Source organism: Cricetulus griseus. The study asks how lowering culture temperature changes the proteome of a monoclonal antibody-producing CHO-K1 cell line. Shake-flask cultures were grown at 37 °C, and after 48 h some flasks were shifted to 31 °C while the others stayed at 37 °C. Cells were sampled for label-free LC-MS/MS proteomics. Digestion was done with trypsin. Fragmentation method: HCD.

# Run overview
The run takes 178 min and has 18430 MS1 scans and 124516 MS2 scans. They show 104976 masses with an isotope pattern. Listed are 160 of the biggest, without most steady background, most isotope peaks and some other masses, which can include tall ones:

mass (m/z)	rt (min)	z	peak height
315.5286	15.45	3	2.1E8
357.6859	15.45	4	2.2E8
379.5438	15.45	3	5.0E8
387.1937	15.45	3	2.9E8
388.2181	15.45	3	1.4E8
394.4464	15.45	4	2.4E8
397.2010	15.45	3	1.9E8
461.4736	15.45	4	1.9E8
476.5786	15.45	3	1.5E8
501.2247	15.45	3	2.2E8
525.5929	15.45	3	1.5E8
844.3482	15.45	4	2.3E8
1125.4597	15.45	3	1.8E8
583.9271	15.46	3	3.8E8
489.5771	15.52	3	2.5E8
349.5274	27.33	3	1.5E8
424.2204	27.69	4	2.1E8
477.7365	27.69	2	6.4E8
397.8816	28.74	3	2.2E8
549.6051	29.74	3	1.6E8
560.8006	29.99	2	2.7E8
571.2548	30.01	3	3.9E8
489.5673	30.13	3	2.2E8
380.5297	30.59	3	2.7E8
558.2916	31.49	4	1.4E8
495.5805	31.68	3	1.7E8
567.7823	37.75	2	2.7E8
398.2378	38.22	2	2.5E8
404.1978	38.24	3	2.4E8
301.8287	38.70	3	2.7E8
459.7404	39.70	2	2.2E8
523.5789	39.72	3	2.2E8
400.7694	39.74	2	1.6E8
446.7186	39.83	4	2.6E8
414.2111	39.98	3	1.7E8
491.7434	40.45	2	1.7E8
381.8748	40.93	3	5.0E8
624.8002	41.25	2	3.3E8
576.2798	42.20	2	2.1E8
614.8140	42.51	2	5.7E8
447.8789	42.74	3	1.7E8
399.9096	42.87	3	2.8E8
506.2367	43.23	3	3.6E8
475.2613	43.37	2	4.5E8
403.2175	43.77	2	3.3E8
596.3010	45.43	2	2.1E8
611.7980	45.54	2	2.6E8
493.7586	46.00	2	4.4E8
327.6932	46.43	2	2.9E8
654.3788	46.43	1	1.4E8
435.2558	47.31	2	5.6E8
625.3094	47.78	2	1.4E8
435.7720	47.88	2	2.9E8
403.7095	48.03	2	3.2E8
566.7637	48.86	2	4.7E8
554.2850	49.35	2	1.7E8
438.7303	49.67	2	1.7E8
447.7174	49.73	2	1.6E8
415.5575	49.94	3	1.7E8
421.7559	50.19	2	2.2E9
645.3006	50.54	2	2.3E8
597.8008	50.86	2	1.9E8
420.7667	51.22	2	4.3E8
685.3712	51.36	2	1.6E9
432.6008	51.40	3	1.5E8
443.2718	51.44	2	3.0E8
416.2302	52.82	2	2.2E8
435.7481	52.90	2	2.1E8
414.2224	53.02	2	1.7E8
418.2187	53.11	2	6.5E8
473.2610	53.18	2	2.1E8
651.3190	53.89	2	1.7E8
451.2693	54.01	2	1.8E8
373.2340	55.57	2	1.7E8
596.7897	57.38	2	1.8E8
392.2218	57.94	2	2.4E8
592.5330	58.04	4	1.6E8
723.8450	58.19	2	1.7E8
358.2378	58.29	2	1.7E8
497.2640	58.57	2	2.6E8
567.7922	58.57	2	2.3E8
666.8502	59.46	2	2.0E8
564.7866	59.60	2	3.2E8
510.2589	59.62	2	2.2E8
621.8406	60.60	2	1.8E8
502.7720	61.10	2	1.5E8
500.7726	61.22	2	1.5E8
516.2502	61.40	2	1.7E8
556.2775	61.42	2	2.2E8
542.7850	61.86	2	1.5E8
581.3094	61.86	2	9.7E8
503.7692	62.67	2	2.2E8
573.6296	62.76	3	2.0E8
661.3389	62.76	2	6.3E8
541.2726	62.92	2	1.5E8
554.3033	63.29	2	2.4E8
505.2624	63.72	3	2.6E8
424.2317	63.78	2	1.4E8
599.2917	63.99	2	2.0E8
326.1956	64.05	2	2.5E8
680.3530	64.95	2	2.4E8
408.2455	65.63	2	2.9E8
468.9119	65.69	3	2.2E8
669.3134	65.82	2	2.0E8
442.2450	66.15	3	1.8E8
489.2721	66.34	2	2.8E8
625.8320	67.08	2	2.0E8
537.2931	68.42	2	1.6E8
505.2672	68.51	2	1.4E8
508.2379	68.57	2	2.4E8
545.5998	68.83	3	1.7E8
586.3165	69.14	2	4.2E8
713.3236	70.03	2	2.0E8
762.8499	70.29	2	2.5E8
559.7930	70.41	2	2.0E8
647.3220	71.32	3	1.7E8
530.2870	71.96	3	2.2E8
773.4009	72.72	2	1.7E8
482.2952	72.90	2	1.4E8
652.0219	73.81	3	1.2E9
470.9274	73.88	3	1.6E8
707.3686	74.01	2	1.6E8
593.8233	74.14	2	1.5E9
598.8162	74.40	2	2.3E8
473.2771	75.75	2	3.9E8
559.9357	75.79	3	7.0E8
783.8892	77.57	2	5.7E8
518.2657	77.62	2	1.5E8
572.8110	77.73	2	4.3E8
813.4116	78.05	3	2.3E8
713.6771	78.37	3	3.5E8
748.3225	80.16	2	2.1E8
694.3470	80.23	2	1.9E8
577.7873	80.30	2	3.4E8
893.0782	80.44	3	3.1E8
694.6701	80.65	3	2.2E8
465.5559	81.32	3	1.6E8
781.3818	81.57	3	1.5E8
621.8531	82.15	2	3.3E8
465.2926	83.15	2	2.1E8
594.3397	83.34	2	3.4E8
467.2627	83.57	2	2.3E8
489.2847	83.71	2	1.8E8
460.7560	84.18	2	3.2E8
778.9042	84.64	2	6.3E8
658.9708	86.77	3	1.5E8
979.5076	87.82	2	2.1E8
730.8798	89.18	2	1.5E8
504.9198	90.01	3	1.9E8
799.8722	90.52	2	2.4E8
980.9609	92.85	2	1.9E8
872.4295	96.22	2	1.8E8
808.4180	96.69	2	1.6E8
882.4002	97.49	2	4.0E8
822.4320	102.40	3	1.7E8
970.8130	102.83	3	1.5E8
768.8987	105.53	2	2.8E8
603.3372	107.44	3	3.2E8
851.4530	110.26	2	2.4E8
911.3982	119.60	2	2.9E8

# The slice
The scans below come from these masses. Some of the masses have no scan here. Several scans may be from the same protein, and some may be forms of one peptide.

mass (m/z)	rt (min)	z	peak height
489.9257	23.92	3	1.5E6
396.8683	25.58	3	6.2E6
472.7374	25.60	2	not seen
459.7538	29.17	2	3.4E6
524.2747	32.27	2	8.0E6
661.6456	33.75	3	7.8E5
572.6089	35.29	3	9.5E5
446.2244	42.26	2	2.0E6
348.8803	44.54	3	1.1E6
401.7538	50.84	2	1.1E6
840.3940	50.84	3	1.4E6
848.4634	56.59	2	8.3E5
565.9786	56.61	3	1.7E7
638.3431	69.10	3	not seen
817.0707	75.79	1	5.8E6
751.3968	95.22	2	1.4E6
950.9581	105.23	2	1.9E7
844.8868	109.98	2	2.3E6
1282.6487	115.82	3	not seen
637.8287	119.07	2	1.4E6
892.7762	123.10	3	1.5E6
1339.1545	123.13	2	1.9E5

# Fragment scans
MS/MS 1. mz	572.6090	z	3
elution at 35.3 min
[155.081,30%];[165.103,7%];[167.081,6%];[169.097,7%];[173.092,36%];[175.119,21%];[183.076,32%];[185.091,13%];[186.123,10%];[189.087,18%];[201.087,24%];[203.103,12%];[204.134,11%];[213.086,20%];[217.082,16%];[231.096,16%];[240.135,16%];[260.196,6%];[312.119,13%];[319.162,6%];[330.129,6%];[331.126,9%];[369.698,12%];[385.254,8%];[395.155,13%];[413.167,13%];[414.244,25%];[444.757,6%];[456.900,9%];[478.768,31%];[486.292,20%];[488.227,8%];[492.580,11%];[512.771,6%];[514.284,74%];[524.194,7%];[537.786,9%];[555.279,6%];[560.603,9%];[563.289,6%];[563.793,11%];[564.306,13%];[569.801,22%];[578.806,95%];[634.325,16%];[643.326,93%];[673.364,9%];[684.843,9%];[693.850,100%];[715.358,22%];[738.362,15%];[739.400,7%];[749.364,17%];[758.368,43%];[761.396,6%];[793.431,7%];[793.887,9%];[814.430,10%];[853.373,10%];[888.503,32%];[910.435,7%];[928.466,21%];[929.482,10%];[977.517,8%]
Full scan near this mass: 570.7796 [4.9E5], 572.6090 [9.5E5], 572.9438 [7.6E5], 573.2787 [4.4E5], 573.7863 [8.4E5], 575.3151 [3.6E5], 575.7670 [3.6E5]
Peptide: EAETEEAEAQSRPLR - secure, 99%
Ions assigned: {"y1": 175.119, "y3": 385.254, "y7(2+)": 414.244, "y8(2+)": 478.768, "y9(2+)": 514.284, "y10(2+)": 578.806, "y11(2+)": 643.326, "y12(2+)": 693.850, "y13(2+)": 758.368, "y14(2+)": 793.887, "b2": 201.087, "b3": 330.129, "y10-18(2+)": 569.801, "y11-18(2+)": 634.325, "y12-18(2+)": 684.843, "y13-18(2+)": 749.364, "b2-18": 183.076, "b3-18": 312.119, "b4-18": 413.167, "a2": 173.092, "ET-28 internal": 203.103, "ET-18 internal": 213.086, "ET internal": 231.096}

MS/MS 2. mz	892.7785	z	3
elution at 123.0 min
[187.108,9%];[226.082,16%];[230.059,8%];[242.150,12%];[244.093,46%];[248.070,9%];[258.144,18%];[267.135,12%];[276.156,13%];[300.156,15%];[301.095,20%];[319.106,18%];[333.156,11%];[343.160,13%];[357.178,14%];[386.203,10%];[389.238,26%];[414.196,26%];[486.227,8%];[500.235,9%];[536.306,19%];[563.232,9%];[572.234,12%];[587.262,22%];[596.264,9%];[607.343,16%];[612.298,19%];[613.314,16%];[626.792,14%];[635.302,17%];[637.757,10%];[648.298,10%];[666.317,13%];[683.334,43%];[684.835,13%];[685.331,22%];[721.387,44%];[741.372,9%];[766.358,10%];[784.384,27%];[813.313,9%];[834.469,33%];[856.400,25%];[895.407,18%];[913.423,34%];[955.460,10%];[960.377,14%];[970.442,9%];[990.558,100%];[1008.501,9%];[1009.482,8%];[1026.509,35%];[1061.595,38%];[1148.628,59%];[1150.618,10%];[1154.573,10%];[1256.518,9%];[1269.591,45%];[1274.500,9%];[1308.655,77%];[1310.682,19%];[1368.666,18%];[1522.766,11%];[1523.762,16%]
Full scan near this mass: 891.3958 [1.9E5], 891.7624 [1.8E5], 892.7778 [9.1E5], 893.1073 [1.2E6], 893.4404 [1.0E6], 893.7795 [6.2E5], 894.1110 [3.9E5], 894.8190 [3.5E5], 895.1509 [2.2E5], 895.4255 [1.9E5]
Peptide: AVENPTATEIQDVC[+57.0215]SAVGLNAFLEK - secure, 99%
Ions assigned: {"y2": 276.156, "y3": 389.238, "y4": 536.306, "y5": 607.343, "y6": 721.387, "y7": 834.469, "y9": 990.558, "y10": 1061.595, "y11": 1148.628, "y12": 1308.655, "y14": 1522.766, "b3": 300.156, "b4": 414.196, "b6": 612.298, "b7": 683.334, "b8": 784.384, "b9": 913.423, "b10": 1026.509, "b11": 1154.573, "b12": 1269.591, "b13": 1368.666, "y2-18": 258.144, "b9-18": 895.407, "b10-18": 1008.501, "b10-17": 1009.482, "a4": 386.203, "EN-18 internal": 226.082, "C[+57.0215]S-18 internal": 230.059, "IQ internal": 242.150, "EN internal": 244.093, "C[+57.0215]S internal": 248.070, "C[+57.0215]SA-18 internal": 301.095, "C[+57.0215]SA internal": 319.106, "NAF internal": 333.156, "VEN internal": 343.160, "IQD internal": 357.178, "PTATE internal": 500.235, "PTATEI internal": 613.314, "y14 13C": 1523.762}

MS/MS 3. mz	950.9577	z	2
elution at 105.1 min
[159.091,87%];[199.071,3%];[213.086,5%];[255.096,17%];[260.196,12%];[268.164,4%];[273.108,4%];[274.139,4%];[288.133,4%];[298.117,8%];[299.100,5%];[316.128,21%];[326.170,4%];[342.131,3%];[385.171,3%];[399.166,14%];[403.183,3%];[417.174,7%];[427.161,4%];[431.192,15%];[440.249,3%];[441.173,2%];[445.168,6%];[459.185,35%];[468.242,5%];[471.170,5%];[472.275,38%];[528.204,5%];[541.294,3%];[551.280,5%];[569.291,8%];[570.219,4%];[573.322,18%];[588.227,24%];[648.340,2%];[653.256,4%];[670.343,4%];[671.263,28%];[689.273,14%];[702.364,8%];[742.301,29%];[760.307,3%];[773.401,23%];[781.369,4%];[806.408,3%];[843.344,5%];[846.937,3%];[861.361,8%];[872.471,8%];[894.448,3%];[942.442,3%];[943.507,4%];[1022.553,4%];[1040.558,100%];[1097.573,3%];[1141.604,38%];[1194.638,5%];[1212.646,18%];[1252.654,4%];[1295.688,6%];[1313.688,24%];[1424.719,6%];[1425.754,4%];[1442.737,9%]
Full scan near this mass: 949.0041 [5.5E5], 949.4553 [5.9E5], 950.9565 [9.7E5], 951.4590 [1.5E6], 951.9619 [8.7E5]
Peptide: [+42.0106]-TEWETATPAVAETPDIK - secure, 99%
Ions assigned: {"y2": 260.196, "y4": 472.275, "y5": 573.322, "y6": 702.364, "y7": 773.401, "y8": 872.471, "y9": 943.507, "y10": 1040.558, "y11": 1141.604, "y12": 1212.646, "y13": 1313.688, "y14": 1442.737, "b2": 273.108, "b3": 459.185, "b4": 588.227, "b5": 689.273, "b6": 760.307, "b7": 861.361, "y10-18": 1022.553, "y12-18": 1194.638, "y13-18": 1295.688, "y13-18(2+)": 648.340, "y14-18": 1424.719, "b2-18": 255.096, "b3-18": 441.173, "b4-18": 570.219, "b5-18": 671.263, "b6-18": 742.301, "b7-18": 843.344, "a3": 431.192, "prec-17(2+)": 942.442, "PD internal": 213.086, "PAV internal": 268.164, "TAT internal": 274.139, "EW-28 internal": 288.133, "EW-18 internal": 298.117, "EW internal": 316.128, "PDI internal": 326.170, "WET-18 internal": 399.166, "ETAT internal": 403.183, "WET internal": 417.174, "EWE-18 internal": 427.161, "EWE internal": 445.168, "PAVAE internal": 468.242, "PAVAET internal": 569.291, "immonium W": 159.091}

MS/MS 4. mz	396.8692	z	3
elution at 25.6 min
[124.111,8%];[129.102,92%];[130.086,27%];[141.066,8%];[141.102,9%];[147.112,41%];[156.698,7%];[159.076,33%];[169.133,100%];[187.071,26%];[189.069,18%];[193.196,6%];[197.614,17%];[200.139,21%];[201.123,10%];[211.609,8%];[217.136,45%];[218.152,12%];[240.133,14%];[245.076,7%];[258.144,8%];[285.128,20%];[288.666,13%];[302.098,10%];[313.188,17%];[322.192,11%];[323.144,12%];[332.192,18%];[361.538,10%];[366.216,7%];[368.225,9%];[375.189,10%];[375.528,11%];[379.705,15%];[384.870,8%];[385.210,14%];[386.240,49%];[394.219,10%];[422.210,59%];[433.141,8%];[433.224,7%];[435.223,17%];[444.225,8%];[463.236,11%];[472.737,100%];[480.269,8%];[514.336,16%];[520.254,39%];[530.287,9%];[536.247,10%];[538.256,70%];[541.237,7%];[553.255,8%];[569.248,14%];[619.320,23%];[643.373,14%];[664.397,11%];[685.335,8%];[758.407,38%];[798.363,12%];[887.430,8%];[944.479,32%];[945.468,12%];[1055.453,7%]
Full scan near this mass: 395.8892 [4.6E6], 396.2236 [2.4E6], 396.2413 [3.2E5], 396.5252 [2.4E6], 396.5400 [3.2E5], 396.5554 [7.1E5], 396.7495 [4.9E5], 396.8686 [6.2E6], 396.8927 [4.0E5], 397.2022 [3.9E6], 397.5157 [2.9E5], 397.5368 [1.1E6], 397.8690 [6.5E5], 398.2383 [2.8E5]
Peptide: LMGEDEKPAAK - secure, 99%
Ions assigned: {"y1": 147.112, "y2": 218.152, "y4": 386.240, "y5": 514.336, "y6": 643.373, "y6(2+)": 322.192, "y7": 758.407, "y7(2+)": 379.705, "y8": 887.430, "y8(2+)": 444.225, "y9": 944.479, "y9(2+)": 472.737, "y10(2+)": 538.256, "y1-18": 129.102, "y1-17": 130.086, "y2-18": 200.139, "y2-17": 201.123, "y6-18(2+)": 313.188, "y8-18(2+)": 435.223, "a2": 217.136, "GE-28 internal": 159.076, "GE internal": 187.071, "MG internal": 189.069, "PAA internal": 240.133, "ED internal": 245.076, "EK internal": 258.144, "GED internal": 302.098, "MGED internal": 433.141}

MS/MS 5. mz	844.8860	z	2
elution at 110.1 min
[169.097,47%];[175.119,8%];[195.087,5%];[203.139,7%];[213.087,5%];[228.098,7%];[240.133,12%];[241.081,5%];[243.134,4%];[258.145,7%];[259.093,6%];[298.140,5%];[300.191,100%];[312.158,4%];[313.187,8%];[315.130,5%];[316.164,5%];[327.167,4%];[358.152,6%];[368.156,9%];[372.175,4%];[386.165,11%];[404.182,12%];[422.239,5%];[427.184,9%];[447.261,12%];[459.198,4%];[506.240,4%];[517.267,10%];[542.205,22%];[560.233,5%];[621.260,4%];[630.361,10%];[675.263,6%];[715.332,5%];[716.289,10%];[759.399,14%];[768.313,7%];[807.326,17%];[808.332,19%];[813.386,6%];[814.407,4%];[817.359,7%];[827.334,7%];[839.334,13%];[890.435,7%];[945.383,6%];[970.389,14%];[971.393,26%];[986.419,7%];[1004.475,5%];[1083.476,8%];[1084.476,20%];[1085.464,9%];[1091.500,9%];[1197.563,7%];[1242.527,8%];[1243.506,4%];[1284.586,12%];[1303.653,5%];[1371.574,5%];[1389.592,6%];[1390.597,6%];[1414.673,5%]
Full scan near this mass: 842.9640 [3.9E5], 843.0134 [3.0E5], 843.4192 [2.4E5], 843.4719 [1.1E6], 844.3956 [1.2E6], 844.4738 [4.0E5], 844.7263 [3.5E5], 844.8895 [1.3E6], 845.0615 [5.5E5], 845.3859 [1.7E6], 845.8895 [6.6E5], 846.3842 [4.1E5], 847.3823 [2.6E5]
Peptide: SSASAPDVDDPEAFPAL - probable, 90%
Ions assigned: {"y2": 203.139, "y3": 300.191, "y4": 447.261, "b5": 404.182, "b8": 715.332, "b10": 945.383, "b13": 1242.527, "b14": 1389.592, "b3-18": 228.098, "b4-18": 315.130, "b5-18": 386.165, "b14-18": 1371.574, "PEA internal": 298.140, "PDV internal": 312.158, "ASAP internal": 327.167, "PDVD internal": 427.184, "b14 13C": 1390.597}

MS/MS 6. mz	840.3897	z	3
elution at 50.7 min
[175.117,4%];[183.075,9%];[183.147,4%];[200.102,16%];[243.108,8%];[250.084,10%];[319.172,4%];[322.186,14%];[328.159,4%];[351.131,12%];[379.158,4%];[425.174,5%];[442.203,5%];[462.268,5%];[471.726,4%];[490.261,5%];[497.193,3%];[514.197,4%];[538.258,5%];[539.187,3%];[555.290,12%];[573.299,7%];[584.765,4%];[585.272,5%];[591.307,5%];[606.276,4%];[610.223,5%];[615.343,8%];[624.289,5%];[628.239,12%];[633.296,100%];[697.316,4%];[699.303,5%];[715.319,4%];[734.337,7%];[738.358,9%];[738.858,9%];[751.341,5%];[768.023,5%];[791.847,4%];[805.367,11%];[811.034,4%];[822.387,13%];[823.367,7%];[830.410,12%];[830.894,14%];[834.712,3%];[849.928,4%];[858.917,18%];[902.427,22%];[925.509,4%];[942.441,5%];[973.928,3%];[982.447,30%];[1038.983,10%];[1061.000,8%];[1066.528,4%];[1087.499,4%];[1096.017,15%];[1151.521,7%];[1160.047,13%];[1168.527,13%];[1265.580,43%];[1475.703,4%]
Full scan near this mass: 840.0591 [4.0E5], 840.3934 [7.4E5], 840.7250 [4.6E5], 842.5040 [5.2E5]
Peptide: AQQNLC[+57.0215]SGPSPLPPEHAGAGTEGSR via the M+1 peak - secure, 99%
Ions assigned: {"y1": 175.117, "y3": 319.172, "y6": 606.276, "y8": 734.337, "y9": 805.367, "y10": 942.441, "y10(2+)": 471.726, "y12": 1168.527, "y12(2+)": 584.765, "y13": 1265.580, "y13(2+)": 633.296, "y15": 1475.703, "y15(2+)": 738.358, "y17(2+)": 830.410, "y18(2+)": 858.917, "y19(2+)": 902.427, "y20(2+)": 982.447, "y21(2+)": 1038.983, "y22(2+)": 1096.017, "y23(2+)": 1160.047, "b2": 200.102, "b3": 328.159, "b4": 442.203, "b5": 555.290, "b6": 715.319, "y12-17": 1151.521, "y13-18(2+)": 624.289, "y18-18(2+)": 849.928, "y20-17(2+)": 973.928, "y22-17(2+)": 1087.499, "b2-17": 183.075, "b4-17": 425.174, "b5-17": 538.258, "b6-18": 697.316, "QN internal": 243.108, "y12(2+) 13C": 585.272, "y15(2+) 13C": 738.858}

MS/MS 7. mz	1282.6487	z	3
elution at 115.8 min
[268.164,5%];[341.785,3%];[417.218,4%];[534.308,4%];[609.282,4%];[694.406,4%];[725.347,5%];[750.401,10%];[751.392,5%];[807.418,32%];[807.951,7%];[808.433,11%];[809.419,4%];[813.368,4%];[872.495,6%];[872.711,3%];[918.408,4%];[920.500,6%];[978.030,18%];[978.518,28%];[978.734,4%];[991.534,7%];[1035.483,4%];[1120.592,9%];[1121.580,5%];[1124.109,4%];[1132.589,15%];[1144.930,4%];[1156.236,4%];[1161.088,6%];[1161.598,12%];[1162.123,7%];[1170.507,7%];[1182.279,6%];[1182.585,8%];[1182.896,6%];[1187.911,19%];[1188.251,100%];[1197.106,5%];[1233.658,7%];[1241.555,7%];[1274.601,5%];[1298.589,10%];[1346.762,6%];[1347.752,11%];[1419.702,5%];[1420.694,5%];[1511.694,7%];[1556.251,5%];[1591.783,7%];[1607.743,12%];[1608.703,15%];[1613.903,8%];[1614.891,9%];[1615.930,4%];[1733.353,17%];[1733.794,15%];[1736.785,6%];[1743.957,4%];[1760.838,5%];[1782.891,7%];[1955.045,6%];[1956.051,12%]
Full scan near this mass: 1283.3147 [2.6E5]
Peptide: LGLPPGEASSVSGTAEAGPPDPDEPAVLLEAIGPVHQNR via the M+1 peak - probable, 90%
Ions assigned: {"y3": 417.218, "y6": 750.401, "y7": 807.418, "y8": 920.500, "y9": 991.534, "y10": 1120.592, "y11": 1233.658, "y12": 1346.762, "y15": 1613.903, "y18": 1955.045, "y18(2+)": 978.030, "y21(2+)": 1132.589, "y22(2+)": 1161.088, "y36(3+)": 1187.911, "GLP internal": 268.164, "PDEPAV internal": 609.282, "y22(2+) 13C": 1161.598, "y36(3+) 13C": 1188.251, "y18 13C": 1956.051}

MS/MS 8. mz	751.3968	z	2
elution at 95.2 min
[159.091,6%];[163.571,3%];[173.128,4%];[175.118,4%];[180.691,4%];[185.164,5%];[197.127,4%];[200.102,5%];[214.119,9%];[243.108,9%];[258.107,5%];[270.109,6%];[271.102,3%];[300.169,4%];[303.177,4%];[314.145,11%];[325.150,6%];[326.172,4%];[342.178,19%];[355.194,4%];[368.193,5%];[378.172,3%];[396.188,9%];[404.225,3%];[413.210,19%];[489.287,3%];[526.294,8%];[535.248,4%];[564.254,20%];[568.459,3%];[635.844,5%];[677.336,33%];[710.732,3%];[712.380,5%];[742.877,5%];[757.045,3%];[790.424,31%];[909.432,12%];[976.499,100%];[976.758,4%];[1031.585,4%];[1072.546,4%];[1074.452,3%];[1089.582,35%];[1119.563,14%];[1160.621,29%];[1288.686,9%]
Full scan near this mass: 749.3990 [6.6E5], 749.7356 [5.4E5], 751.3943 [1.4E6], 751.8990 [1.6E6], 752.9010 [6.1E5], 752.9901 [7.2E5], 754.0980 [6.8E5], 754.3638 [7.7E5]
Peptide: VNQAIWLLC[+57.0215]TGAR - secure, 99%
Ions assigned: {"y1": 175.118, "y3": 303.177, "y4": 404.225, "y5": 564.254, "y6": 677.336, "y7": 790.424, "y8": 976.499, "y9": 1089.582, "y10": 1160.621, "y11": 1288.686, "b2": 214.119, "b3": 342.178, "b4": 413.210, "b5": 526.294, "b6": 712.380, "y9-17": 1072.546, "y11-18(2+)": 635.844, "b3-17": 325.150, "b4-17": 396.188, "prec-17(2+)": 742.877, "QA internal": 200.102, "NQ internal": 243.108, "IW internal": 300.169, "NQA internal": 314.145, "immonium W": 159.091}

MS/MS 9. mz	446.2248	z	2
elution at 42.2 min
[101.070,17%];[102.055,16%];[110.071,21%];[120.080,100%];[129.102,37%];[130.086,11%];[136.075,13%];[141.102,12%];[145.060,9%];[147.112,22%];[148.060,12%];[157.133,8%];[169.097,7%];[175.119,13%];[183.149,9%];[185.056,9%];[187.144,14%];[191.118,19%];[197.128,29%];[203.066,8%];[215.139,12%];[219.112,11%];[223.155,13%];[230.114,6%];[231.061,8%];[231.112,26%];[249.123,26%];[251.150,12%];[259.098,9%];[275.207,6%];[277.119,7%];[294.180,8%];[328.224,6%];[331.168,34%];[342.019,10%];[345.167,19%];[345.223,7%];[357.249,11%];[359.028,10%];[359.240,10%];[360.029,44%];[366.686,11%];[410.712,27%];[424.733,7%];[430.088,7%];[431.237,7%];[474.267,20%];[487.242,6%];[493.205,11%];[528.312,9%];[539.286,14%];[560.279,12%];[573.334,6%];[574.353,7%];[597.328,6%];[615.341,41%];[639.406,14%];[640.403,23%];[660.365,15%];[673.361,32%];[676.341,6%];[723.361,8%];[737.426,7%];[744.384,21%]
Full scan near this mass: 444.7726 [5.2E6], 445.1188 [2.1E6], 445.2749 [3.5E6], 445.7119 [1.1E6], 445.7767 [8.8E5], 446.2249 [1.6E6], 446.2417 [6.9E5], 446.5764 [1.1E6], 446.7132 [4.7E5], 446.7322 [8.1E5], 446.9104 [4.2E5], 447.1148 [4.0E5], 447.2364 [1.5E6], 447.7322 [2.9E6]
Peptide: unknown

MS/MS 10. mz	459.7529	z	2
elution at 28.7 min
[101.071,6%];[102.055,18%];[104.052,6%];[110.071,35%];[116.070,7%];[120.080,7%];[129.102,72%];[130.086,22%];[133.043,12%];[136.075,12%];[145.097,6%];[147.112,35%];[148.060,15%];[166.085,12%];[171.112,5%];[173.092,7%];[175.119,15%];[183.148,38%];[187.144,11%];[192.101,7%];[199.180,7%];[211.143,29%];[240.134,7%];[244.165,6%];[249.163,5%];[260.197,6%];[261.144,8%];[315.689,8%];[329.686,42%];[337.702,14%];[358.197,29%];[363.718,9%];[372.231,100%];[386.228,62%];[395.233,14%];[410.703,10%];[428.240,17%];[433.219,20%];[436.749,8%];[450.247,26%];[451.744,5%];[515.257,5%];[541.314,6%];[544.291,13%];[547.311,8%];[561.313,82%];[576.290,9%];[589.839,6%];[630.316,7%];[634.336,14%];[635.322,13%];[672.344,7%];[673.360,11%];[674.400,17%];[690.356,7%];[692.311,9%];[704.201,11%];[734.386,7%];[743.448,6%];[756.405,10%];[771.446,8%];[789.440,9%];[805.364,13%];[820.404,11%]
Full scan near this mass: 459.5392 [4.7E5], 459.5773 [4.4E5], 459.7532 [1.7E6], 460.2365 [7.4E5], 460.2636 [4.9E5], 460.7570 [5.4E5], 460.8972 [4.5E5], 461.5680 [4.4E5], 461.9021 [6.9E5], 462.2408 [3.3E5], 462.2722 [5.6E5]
Peptide: RFEKPLE - favoured, 80%
Ions assigned: {"y1": 148.060, "y2": 261.144, "y3": 358.197, "b3": 433.219, "b4": 561.313, "b5(2+)": 329.686, "b6": 771.446, "b6(2+)": 386.228, "b4-17": 544.291, "immonium E": 102.055, "immonium F": 120.080}

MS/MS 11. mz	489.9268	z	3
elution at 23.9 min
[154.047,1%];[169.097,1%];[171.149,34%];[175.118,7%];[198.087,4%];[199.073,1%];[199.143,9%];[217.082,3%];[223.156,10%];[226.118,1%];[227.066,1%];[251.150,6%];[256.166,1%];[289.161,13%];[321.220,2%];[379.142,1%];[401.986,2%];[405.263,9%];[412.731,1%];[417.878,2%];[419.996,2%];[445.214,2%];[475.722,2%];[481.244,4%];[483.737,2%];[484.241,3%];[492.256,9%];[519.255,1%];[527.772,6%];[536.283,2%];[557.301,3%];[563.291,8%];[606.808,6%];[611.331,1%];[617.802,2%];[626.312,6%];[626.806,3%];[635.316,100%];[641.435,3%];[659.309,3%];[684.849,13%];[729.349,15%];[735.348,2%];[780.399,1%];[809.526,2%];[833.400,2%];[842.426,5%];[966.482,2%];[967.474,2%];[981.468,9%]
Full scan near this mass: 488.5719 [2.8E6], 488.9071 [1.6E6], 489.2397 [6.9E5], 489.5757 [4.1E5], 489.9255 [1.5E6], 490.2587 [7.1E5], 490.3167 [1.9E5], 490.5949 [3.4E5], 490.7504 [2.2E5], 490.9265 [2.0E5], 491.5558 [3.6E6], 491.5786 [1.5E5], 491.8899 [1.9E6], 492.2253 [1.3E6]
Peptide: VVGSAAPARPASDGGR - secure, 99%
Ions assigned: {"y1": 175.118, "y3": 289.161, "y7": 659.309, "y10(2+)": 492.256, "y11(2+)": 527.772, "y12(2+)": 563.291, "y13(2+)": 606.808, "y14(2+)": 635.316, "y15(2+)": 684.849, "b2": 199.143, "b3": 256.166, "y10-17": 966.482, "y10-17(2+)": 483.737, "y11-17(2+)": 519.255, "y14-18(2+)": 626.312, "y14-17(2+)": 626.806, "a2": 171.149, "AP internal": 169.097}

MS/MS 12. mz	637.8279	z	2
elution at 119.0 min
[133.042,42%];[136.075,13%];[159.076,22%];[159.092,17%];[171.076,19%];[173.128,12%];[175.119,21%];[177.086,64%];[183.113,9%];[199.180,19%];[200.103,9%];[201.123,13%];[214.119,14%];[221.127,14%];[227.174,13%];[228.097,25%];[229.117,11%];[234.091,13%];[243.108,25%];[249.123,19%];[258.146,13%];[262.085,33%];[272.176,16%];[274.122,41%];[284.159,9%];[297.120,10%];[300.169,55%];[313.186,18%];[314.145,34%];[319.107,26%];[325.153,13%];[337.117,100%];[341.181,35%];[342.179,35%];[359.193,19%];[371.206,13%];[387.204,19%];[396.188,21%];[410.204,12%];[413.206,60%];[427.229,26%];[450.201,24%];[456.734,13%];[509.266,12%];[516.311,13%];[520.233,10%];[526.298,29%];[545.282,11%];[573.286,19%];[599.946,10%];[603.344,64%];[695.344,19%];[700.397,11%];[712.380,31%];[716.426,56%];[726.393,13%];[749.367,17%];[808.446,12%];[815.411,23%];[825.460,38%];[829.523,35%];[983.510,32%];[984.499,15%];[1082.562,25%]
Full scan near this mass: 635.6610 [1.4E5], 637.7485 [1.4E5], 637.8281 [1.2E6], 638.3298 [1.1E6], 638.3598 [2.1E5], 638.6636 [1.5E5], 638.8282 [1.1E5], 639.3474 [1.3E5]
Against scan 8, the neutral mass is about 227.14 Da lighter. Recurring here: that scan's b2, b3, b5 and b6. Moved by the same mass: scan 8's y4 to 177.086 (y2 here), y5 to 337.117 (y3 here), y6 to 450.201 (y4 here), y8 to 749.367 (y6 here).
Peptide: VNQAIWLLC[+57.0215]TG - secure, 99%
Ions assigned: {"y2": 177.086, "y3": 337.117, "y4": 450.201, "y6": 749.367, "b2": 214.119, "b3": 342.179, "b5": 526.298, "b6": 712.380, "b7": 825.460, "y2-18": 159.076, "y3-18": 319.107, "y5-18": 545.282, "b3-17": 325.153, "b4-17": 396.188, "b5-17": 509.266, "b6-17": 695.344, "b7-17": 808.446, "QAI internal": 313.186, "NQA internal": 314.145, "AIW internal": 371.206, "LLC[+57.0215] internal": 387.204, "NQAI internal": 427.229, "WLLC[+57.0215] internal": 573.286, "immonium C(cam)": 133.042, "immonium W": 159.092}

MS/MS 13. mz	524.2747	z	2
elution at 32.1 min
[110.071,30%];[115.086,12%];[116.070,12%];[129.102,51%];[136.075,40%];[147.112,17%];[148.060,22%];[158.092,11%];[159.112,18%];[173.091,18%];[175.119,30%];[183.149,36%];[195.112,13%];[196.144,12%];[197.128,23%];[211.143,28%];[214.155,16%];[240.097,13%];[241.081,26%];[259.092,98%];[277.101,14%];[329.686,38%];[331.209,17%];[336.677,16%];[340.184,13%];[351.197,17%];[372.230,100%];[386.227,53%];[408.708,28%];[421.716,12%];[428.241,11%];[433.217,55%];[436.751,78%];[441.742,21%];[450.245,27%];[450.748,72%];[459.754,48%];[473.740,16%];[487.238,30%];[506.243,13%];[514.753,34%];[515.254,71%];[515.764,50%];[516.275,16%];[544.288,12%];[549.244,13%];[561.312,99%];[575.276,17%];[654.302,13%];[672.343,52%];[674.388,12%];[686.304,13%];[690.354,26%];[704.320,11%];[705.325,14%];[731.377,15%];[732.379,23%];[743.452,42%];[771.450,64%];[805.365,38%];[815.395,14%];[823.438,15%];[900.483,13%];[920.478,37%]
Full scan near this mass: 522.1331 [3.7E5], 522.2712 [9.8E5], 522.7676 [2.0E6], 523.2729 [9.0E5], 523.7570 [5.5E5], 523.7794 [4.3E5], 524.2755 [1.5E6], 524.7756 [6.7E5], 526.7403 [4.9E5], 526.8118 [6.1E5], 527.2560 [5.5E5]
Peptide: RFEKPLEE - probable, 95%
Ions assigned: {"y1": 148.060, "y2": 277.101, "y4": 487.238, "b3": 433.217, "b4": 561.312, "b5(2+)": 329.686, "b6": 771.450, "b6(2+)": 386.227, "b7": 900.483, "b7(2+)": 450.748, "y2-18": 259.092, "b4-17": 544.288, "b7-18(2+)": 441.742, "a6": 743.452, "prec-17(2+)": 515.764, "PLE internal": 340.184}

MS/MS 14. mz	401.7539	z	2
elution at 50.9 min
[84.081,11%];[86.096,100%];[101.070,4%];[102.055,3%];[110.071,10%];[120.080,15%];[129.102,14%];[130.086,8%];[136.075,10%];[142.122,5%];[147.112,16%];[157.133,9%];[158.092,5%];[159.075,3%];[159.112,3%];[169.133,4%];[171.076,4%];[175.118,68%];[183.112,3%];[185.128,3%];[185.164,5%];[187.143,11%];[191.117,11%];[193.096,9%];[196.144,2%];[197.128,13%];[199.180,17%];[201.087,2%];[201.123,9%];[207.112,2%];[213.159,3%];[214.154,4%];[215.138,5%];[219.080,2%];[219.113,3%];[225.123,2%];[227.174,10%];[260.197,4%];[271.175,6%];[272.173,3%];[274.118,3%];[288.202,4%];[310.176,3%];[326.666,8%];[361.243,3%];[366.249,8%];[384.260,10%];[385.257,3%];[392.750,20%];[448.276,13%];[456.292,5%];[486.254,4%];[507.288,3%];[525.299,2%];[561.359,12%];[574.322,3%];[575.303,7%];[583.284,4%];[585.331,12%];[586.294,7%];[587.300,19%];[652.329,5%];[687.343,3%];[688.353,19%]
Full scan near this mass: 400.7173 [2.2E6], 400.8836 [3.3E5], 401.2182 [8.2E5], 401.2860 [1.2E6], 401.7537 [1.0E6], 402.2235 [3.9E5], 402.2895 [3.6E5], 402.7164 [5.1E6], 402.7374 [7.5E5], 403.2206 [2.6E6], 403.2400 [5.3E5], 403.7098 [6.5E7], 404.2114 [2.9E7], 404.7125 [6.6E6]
Peptide: QLLSTLK - secure, 99%
Ions assigned: {"y1": 147.112, "y2": 260.197, "y3": 361.243, "y4": 448.276, "y5": 561.359, "y1-18": 129.102, "y1-17": 130.086, "b2-17": 225.123, "b5-18": 525.299, "a1": 101.070, "a2": 214.154, "prec-18(2+)": 392.750, "immonium K-17": 84.081, "immonium L/I": 86.096}

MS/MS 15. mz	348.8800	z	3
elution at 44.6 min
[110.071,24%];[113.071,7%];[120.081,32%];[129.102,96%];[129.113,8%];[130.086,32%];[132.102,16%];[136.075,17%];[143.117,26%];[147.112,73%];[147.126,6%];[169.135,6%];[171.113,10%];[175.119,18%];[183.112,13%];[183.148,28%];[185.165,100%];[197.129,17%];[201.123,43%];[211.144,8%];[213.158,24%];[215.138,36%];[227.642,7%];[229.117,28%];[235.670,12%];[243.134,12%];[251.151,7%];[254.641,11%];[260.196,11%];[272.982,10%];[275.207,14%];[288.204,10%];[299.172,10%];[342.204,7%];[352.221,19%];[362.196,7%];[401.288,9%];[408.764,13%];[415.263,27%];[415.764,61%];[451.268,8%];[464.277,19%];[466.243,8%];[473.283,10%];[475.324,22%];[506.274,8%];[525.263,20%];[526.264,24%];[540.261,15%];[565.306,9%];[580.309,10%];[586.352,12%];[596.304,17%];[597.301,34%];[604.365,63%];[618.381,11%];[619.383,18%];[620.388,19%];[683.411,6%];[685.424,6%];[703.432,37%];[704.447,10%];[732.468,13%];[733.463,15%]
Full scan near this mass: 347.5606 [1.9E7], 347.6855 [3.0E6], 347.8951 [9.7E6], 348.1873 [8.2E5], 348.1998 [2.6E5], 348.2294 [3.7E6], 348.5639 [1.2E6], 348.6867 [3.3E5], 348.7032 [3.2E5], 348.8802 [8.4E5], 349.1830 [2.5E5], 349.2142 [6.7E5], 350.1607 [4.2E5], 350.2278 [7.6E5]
Peptide: VELVESLKK - secure, 99%
Ions assigned: {"y1": 147.112, "y2": 275.207, "y4": 475.324, "y5": 604.365, "y6": 703.432, "y6(2+)": 352.221, "y7(2+)": 408.764, "y8(2+)": 473.283, "b2": 229.117, "b3": 342.204, "y1-18": 129.102, "y1-17": 130.086, "y5-18": 586.352, "y6-18": 685.424, "y8-18(2+)": 464.277, "a2": 201.123}

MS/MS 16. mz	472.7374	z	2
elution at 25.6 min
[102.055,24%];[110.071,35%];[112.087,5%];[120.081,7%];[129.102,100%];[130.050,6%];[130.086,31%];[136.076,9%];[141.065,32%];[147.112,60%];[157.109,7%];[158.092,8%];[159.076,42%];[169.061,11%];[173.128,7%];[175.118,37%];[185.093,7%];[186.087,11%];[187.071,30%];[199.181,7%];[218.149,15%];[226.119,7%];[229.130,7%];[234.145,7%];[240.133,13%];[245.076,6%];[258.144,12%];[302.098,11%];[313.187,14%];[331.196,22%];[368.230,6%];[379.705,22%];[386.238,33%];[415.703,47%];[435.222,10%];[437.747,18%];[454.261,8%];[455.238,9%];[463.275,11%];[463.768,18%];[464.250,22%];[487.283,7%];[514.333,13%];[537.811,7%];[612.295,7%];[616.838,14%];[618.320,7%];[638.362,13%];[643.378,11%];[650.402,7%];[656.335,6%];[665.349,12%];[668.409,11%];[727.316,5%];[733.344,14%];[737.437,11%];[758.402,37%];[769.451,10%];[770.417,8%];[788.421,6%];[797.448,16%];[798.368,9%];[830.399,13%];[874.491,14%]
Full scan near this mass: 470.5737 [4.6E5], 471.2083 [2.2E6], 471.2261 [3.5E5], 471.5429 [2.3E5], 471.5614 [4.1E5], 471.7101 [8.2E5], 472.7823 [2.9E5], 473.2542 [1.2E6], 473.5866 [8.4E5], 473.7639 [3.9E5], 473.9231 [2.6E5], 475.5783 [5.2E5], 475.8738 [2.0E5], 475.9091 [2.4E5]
Relative to scan 4, this peptide measures about 244.13 Da lighter. The peaks in common include scan 4's y1, y2, y4, y5, y6, y7 and y7(2+).
Peptide: GEDEKPAAK - secure, 99%
Ions assigned: {"y1": 147.112, "y2": 218.149, "y4": 386.238, "y5": 514.333, "y6": 643.378, "y7": 758.402, "y7(2+)": 379.705, "b2": 187.071, "b3": 302.098, "b7": 727.316, "y1-18": 129.102, "y1-17": 130.086, "y4-18": 368.230, "y6-18(2+)": 313.187, "y8-18(2+)": 435.222, "b2-18": 169.061, "a2": 159.076, "PAA internal": 240.133, "immonium E": 102.055}

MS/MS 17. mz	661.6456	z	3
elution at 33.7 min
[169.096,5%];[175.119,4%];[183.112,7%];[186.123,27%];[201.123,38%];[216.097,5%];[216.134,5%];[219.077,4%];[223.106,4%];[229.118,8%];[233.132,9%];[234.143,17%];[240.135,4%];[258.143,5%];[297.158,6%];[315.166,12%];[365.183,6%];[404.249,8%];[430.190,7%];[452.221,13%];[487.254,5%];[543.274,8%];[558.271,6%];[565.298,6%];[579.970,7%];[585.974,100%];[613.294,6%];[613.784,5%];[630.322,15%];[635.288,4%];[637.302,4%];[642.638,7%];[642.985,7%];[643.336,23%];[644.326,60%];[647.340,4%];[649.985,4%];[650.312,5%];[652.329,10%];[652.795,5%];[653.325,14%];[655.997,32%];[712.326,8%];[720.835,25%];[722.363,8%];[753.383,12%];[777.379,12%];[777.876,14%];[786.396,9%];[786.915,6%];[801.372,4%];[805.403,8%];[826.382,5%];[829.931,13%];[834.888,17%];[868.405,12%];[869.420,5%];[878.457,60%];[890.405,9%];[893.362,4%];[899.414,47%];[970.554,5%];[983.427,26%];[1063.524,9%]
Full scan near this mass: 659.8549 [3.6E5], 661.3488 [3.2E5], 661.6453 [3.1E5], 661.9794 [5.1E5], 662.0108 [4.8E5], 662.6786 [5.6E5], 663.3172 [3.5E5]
Peptide: GKEDISQNKDDTSLSMSK - secure, 99%
Ions assigned: {"y2": 234.143, "y3": 365.183, "y4": 452.221, "y5": 565.298, "y6": 652.329, "y7": 753.383, "y8": 868.405, "y9": 983.427, "y11(2+)": 613.294, "y13(2+)": 720.835, "y14(2+)": 777.379, "y15(2+)": 834.888, "y16(2+)": 899.414, "y17(3+)": 642.638, "b2": 186.123, "b3": 315.166, "b4": 430.190, "b5": 543.274, "b10(2+)": 558.271, "y2-18": 216.134, "y13-17(2+)": 712.326, "y15-17(2+)": 826.382, "y16-18(2+)": 890.405, "b2-17": 169.096, "b3-18": 297.158, "b15-17(2+)": 801.372, "y14(2+) 13C": 777.876}

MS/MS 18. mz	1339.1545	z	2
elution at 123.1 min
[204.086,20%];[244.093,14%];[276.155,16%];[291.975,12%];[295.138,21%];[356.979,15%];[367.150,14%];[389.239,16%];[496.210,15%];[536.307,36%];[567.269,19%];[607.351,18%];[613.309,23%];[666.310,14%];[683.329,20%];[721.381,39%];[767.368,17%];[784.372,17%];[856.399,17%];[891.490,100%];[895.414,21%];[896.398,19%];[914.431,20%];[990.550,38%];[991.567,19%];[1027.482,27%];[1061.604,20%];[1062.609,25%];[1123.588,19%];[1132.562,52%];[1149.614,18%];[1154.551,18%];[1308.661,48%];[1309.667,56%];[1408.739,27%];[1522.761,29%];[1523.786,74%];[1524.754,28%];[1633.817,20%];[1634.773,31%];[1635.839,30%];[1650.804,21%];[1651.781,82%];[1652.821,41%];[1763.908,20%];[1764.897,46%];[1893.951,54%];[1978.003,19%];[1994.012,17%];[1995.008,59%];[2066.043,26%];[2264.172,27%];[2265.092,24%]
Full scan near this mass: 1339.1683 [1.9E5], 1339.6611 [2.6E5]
Relative to scan 2, the neutral mass is about 0.98 Da heavier. The peaks in common include that scan's y3, y4, y5, y6, y9, y10, y12 and y14.
Peptide: AVENPTATEIQ[+0.9840]DVC[+57.0215]SAVGLNAFLEK - favoured, 70%; alternatively AVENPTATEIQDVC[+57.0215]SAVGLNAFLEK via the M+1 peak - outside chance, 20%
Ions assigned, assuming the first: {"y2": 276.155, "y3": 389.239, "y4": 536.307, "y5": 607.351, "y6": 721.381, "y8": 891.490, "y9": 990.550, "y10": 1061.604, "y12": 1308.661, "y14": 1522.761, "y15": 1651.781, "y16": 1764.897, "y17": 1893.951, "y18": 1995.008, "y19": 2066.043, "y21(2+)": 1132.562, "b7": 683.329, "b8": 784.372, "y15-18": 1633.817, "y15-17": 1634.773, "b7-17": 666.310, "b8-17": 767.368, "b9-18": 895.414, "b9-17": 896.398, "EN internal": 244.093, "y10 13C": 1062.609, "y12 13C": 1309.667}

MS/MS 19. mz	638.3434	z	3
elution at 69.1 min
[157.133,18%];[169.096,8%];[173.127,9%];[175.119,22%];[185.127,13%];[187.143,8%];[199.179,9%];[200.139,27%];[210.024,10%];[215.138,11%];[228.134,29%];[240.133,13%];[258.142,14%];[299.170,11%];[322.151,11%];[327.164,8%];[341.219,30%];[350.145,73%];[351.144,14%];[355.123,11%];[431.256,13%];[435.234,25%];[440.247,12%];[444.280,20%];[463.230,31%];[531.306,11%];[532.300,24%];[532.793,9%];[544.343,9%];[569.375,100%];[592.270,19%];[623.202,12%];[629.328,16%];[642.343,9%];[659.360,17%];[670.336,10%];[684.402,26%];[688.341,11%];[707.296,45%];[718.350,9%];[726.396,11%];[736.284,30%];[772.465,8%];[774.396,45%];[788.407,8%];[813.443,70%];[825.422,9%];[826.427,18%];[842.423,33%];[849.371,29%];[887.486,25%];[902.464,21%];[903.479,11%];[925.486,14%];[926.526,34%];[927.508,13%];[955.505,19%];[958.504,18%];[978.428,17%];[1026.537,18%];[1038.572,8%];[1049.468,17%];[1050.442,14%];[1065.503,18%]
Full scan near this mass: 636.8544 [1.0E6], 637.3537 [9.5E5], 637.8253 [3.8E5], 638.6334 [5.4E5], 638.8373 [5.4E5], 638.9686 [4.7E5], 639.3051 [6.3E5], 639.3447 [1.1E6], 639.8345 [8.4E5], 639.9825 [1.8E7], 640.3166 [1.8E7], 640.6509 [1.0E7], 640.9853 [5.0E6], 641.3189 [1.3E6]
Peptide: KEETLSPGIALDQSPVTK - secure, 99%
Ions assigned: {"y4": 444.280, "y5": 531.306, "y6": 659.360, "y7": 774.396, "y8": 887.486, "y9": 958.504, "b2": 258.142, "b6": 688.341, "b8": 842.423, "b9": 955.505, "b10": 1026.537, "y6-17": 642.343, "y8-18(2+)": 435.234, "b2-18": 240.133, "b6-18": 670.336, "a9": 927.508}

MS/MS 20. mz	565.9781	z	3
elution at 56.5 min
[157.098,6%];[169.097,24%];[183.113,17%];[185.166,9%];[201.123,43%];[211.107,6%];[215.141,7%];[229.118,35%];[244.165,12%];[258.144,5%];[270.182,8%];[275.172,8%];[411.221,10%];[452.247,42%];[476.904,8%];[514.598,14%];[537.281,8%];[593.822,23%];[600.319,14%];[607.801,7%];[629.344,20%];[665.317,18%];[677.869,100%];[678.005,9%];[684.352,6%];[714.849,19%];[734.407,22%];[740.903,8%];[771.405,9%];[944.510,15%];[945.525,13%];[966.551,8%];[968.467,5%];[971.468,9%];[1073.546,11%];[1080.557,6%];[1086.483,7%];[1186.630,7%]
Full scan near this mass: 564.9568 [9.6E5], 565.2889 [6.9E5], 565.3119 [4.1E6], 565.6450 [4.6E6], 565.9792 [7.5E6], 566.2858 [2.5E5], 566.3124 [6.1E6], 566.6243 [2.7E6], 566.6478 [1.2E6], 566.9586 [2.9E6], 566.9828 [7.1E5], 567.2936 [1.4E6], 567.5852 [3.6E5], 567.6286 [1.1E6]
Peptide: EVLPALEGNKEQIQK - secure, 99%
Ions assigned: {"y2": 275.172, "y8": 944.510, "y9": 1073.546, "y9(2+)": 537.281, "y10": 1186.630, "y10(2+)": 593.822, "y11(2+)": 629.344, "y12(2+)": 677.869, "y12(3+)": 452.247, "y13(2+)": 734.407, "b2": 229.118, "y2-17": 258.144, "b2-18": 211.107, "a2": 201.123, "PA internal": 169.097, "PALE internal": 411.221}

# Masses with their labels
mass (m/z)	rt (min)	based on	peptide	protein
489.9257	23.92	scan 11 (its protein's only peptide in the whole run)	VVGSAAPARPASDGGR	Fam8a1 (rests on one peptide)
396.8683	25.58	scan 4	LMGEDEKPAAK	Pfdn2
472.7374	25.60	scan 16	GEDEKPAAK	Pfdn2
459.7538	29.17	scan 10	RFEKPLE (uncertain)	Serbp1, if the peptide is right
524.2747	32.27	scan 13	RFEKPLEE	Serbp1
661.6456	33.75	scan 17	GKEDISQNKDDTSLSMSK	Osbpl8
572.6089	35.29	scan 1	EAETEEAEAQSRPLR	Ppp1r18
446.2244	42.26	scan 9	unassigned	-
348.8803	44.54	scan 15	VELVESLKK	Aup1
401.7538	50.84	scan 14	QLLSTLK	Kif4a
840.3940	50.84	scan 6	AQQNLC[+57.0215]SGPSPLPPEHAGAGTEGSR via the M+1 peak	Ppp1r18
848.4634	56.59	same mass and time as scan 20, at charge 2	EVLPALEGNKEQIQK	Pfdn2
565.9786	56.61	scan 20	EVLPALEGNKEQIQK	Pfdn2
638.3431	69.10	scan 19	KEETLSPGIALDQSPVTK	Ppp1r18
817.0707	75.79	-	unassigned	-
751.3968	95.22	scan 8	VNQAIWLLC[+57.0215]TGAR	Rps5
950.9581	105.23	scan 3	[+42.0106]-TEWETATPAVAETPDIK	Rps5
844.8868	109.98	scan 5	SSASAPDVDDPEAFPAL	Serbp1
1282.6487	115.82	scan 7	LGLPPGEASSVSGTAEAGPPDPDEPAVLLEAIGPVHQNR via the M+1 peak	Ppp1r18
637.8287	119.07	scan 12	VNQAIWLLC[+57.0215]TG	Rps5
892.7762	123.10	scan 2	AVENPTATEIQDVC[+57.0215]SAVGLNAFLEK	Srp19
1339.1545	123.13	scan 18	AVENPTATEIQ[+0.9840]DVC[+57.0215]SAVGLNAFLEK (uncertain)	Srp19

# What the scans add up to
- Scans 1, 6, 7 and 19: 4 peptides of Phostensin (Ppp1r18, G3HQQ2). These scans cover residues 51-89, 279-296 and 372-411 of its 611 residues.
- Scans 3, 8 and 12: 3 peptides of Small ribosomal subunit protein uS7 (Rps5, A0A061HTF9). These scans cover residues 2-18 and 147-159 of its 204 residues.
- Scans 4, 16 and 20: 3 peptides of Prefoldin subunit 2 (Pfdn2, A0A061I3N6). These scans cover residues 85-99 and 126-136 of its 154 residues.
- Scans 5 and 13: 2 peptides of Plasminogen activator inhibitor 1 RNA-binding protein isoform X2 (Serbp1, A0A8C2MCV4). These scans cover residues 137-144 and 390-406 of its 407 residues. Scan 10 may belong here too.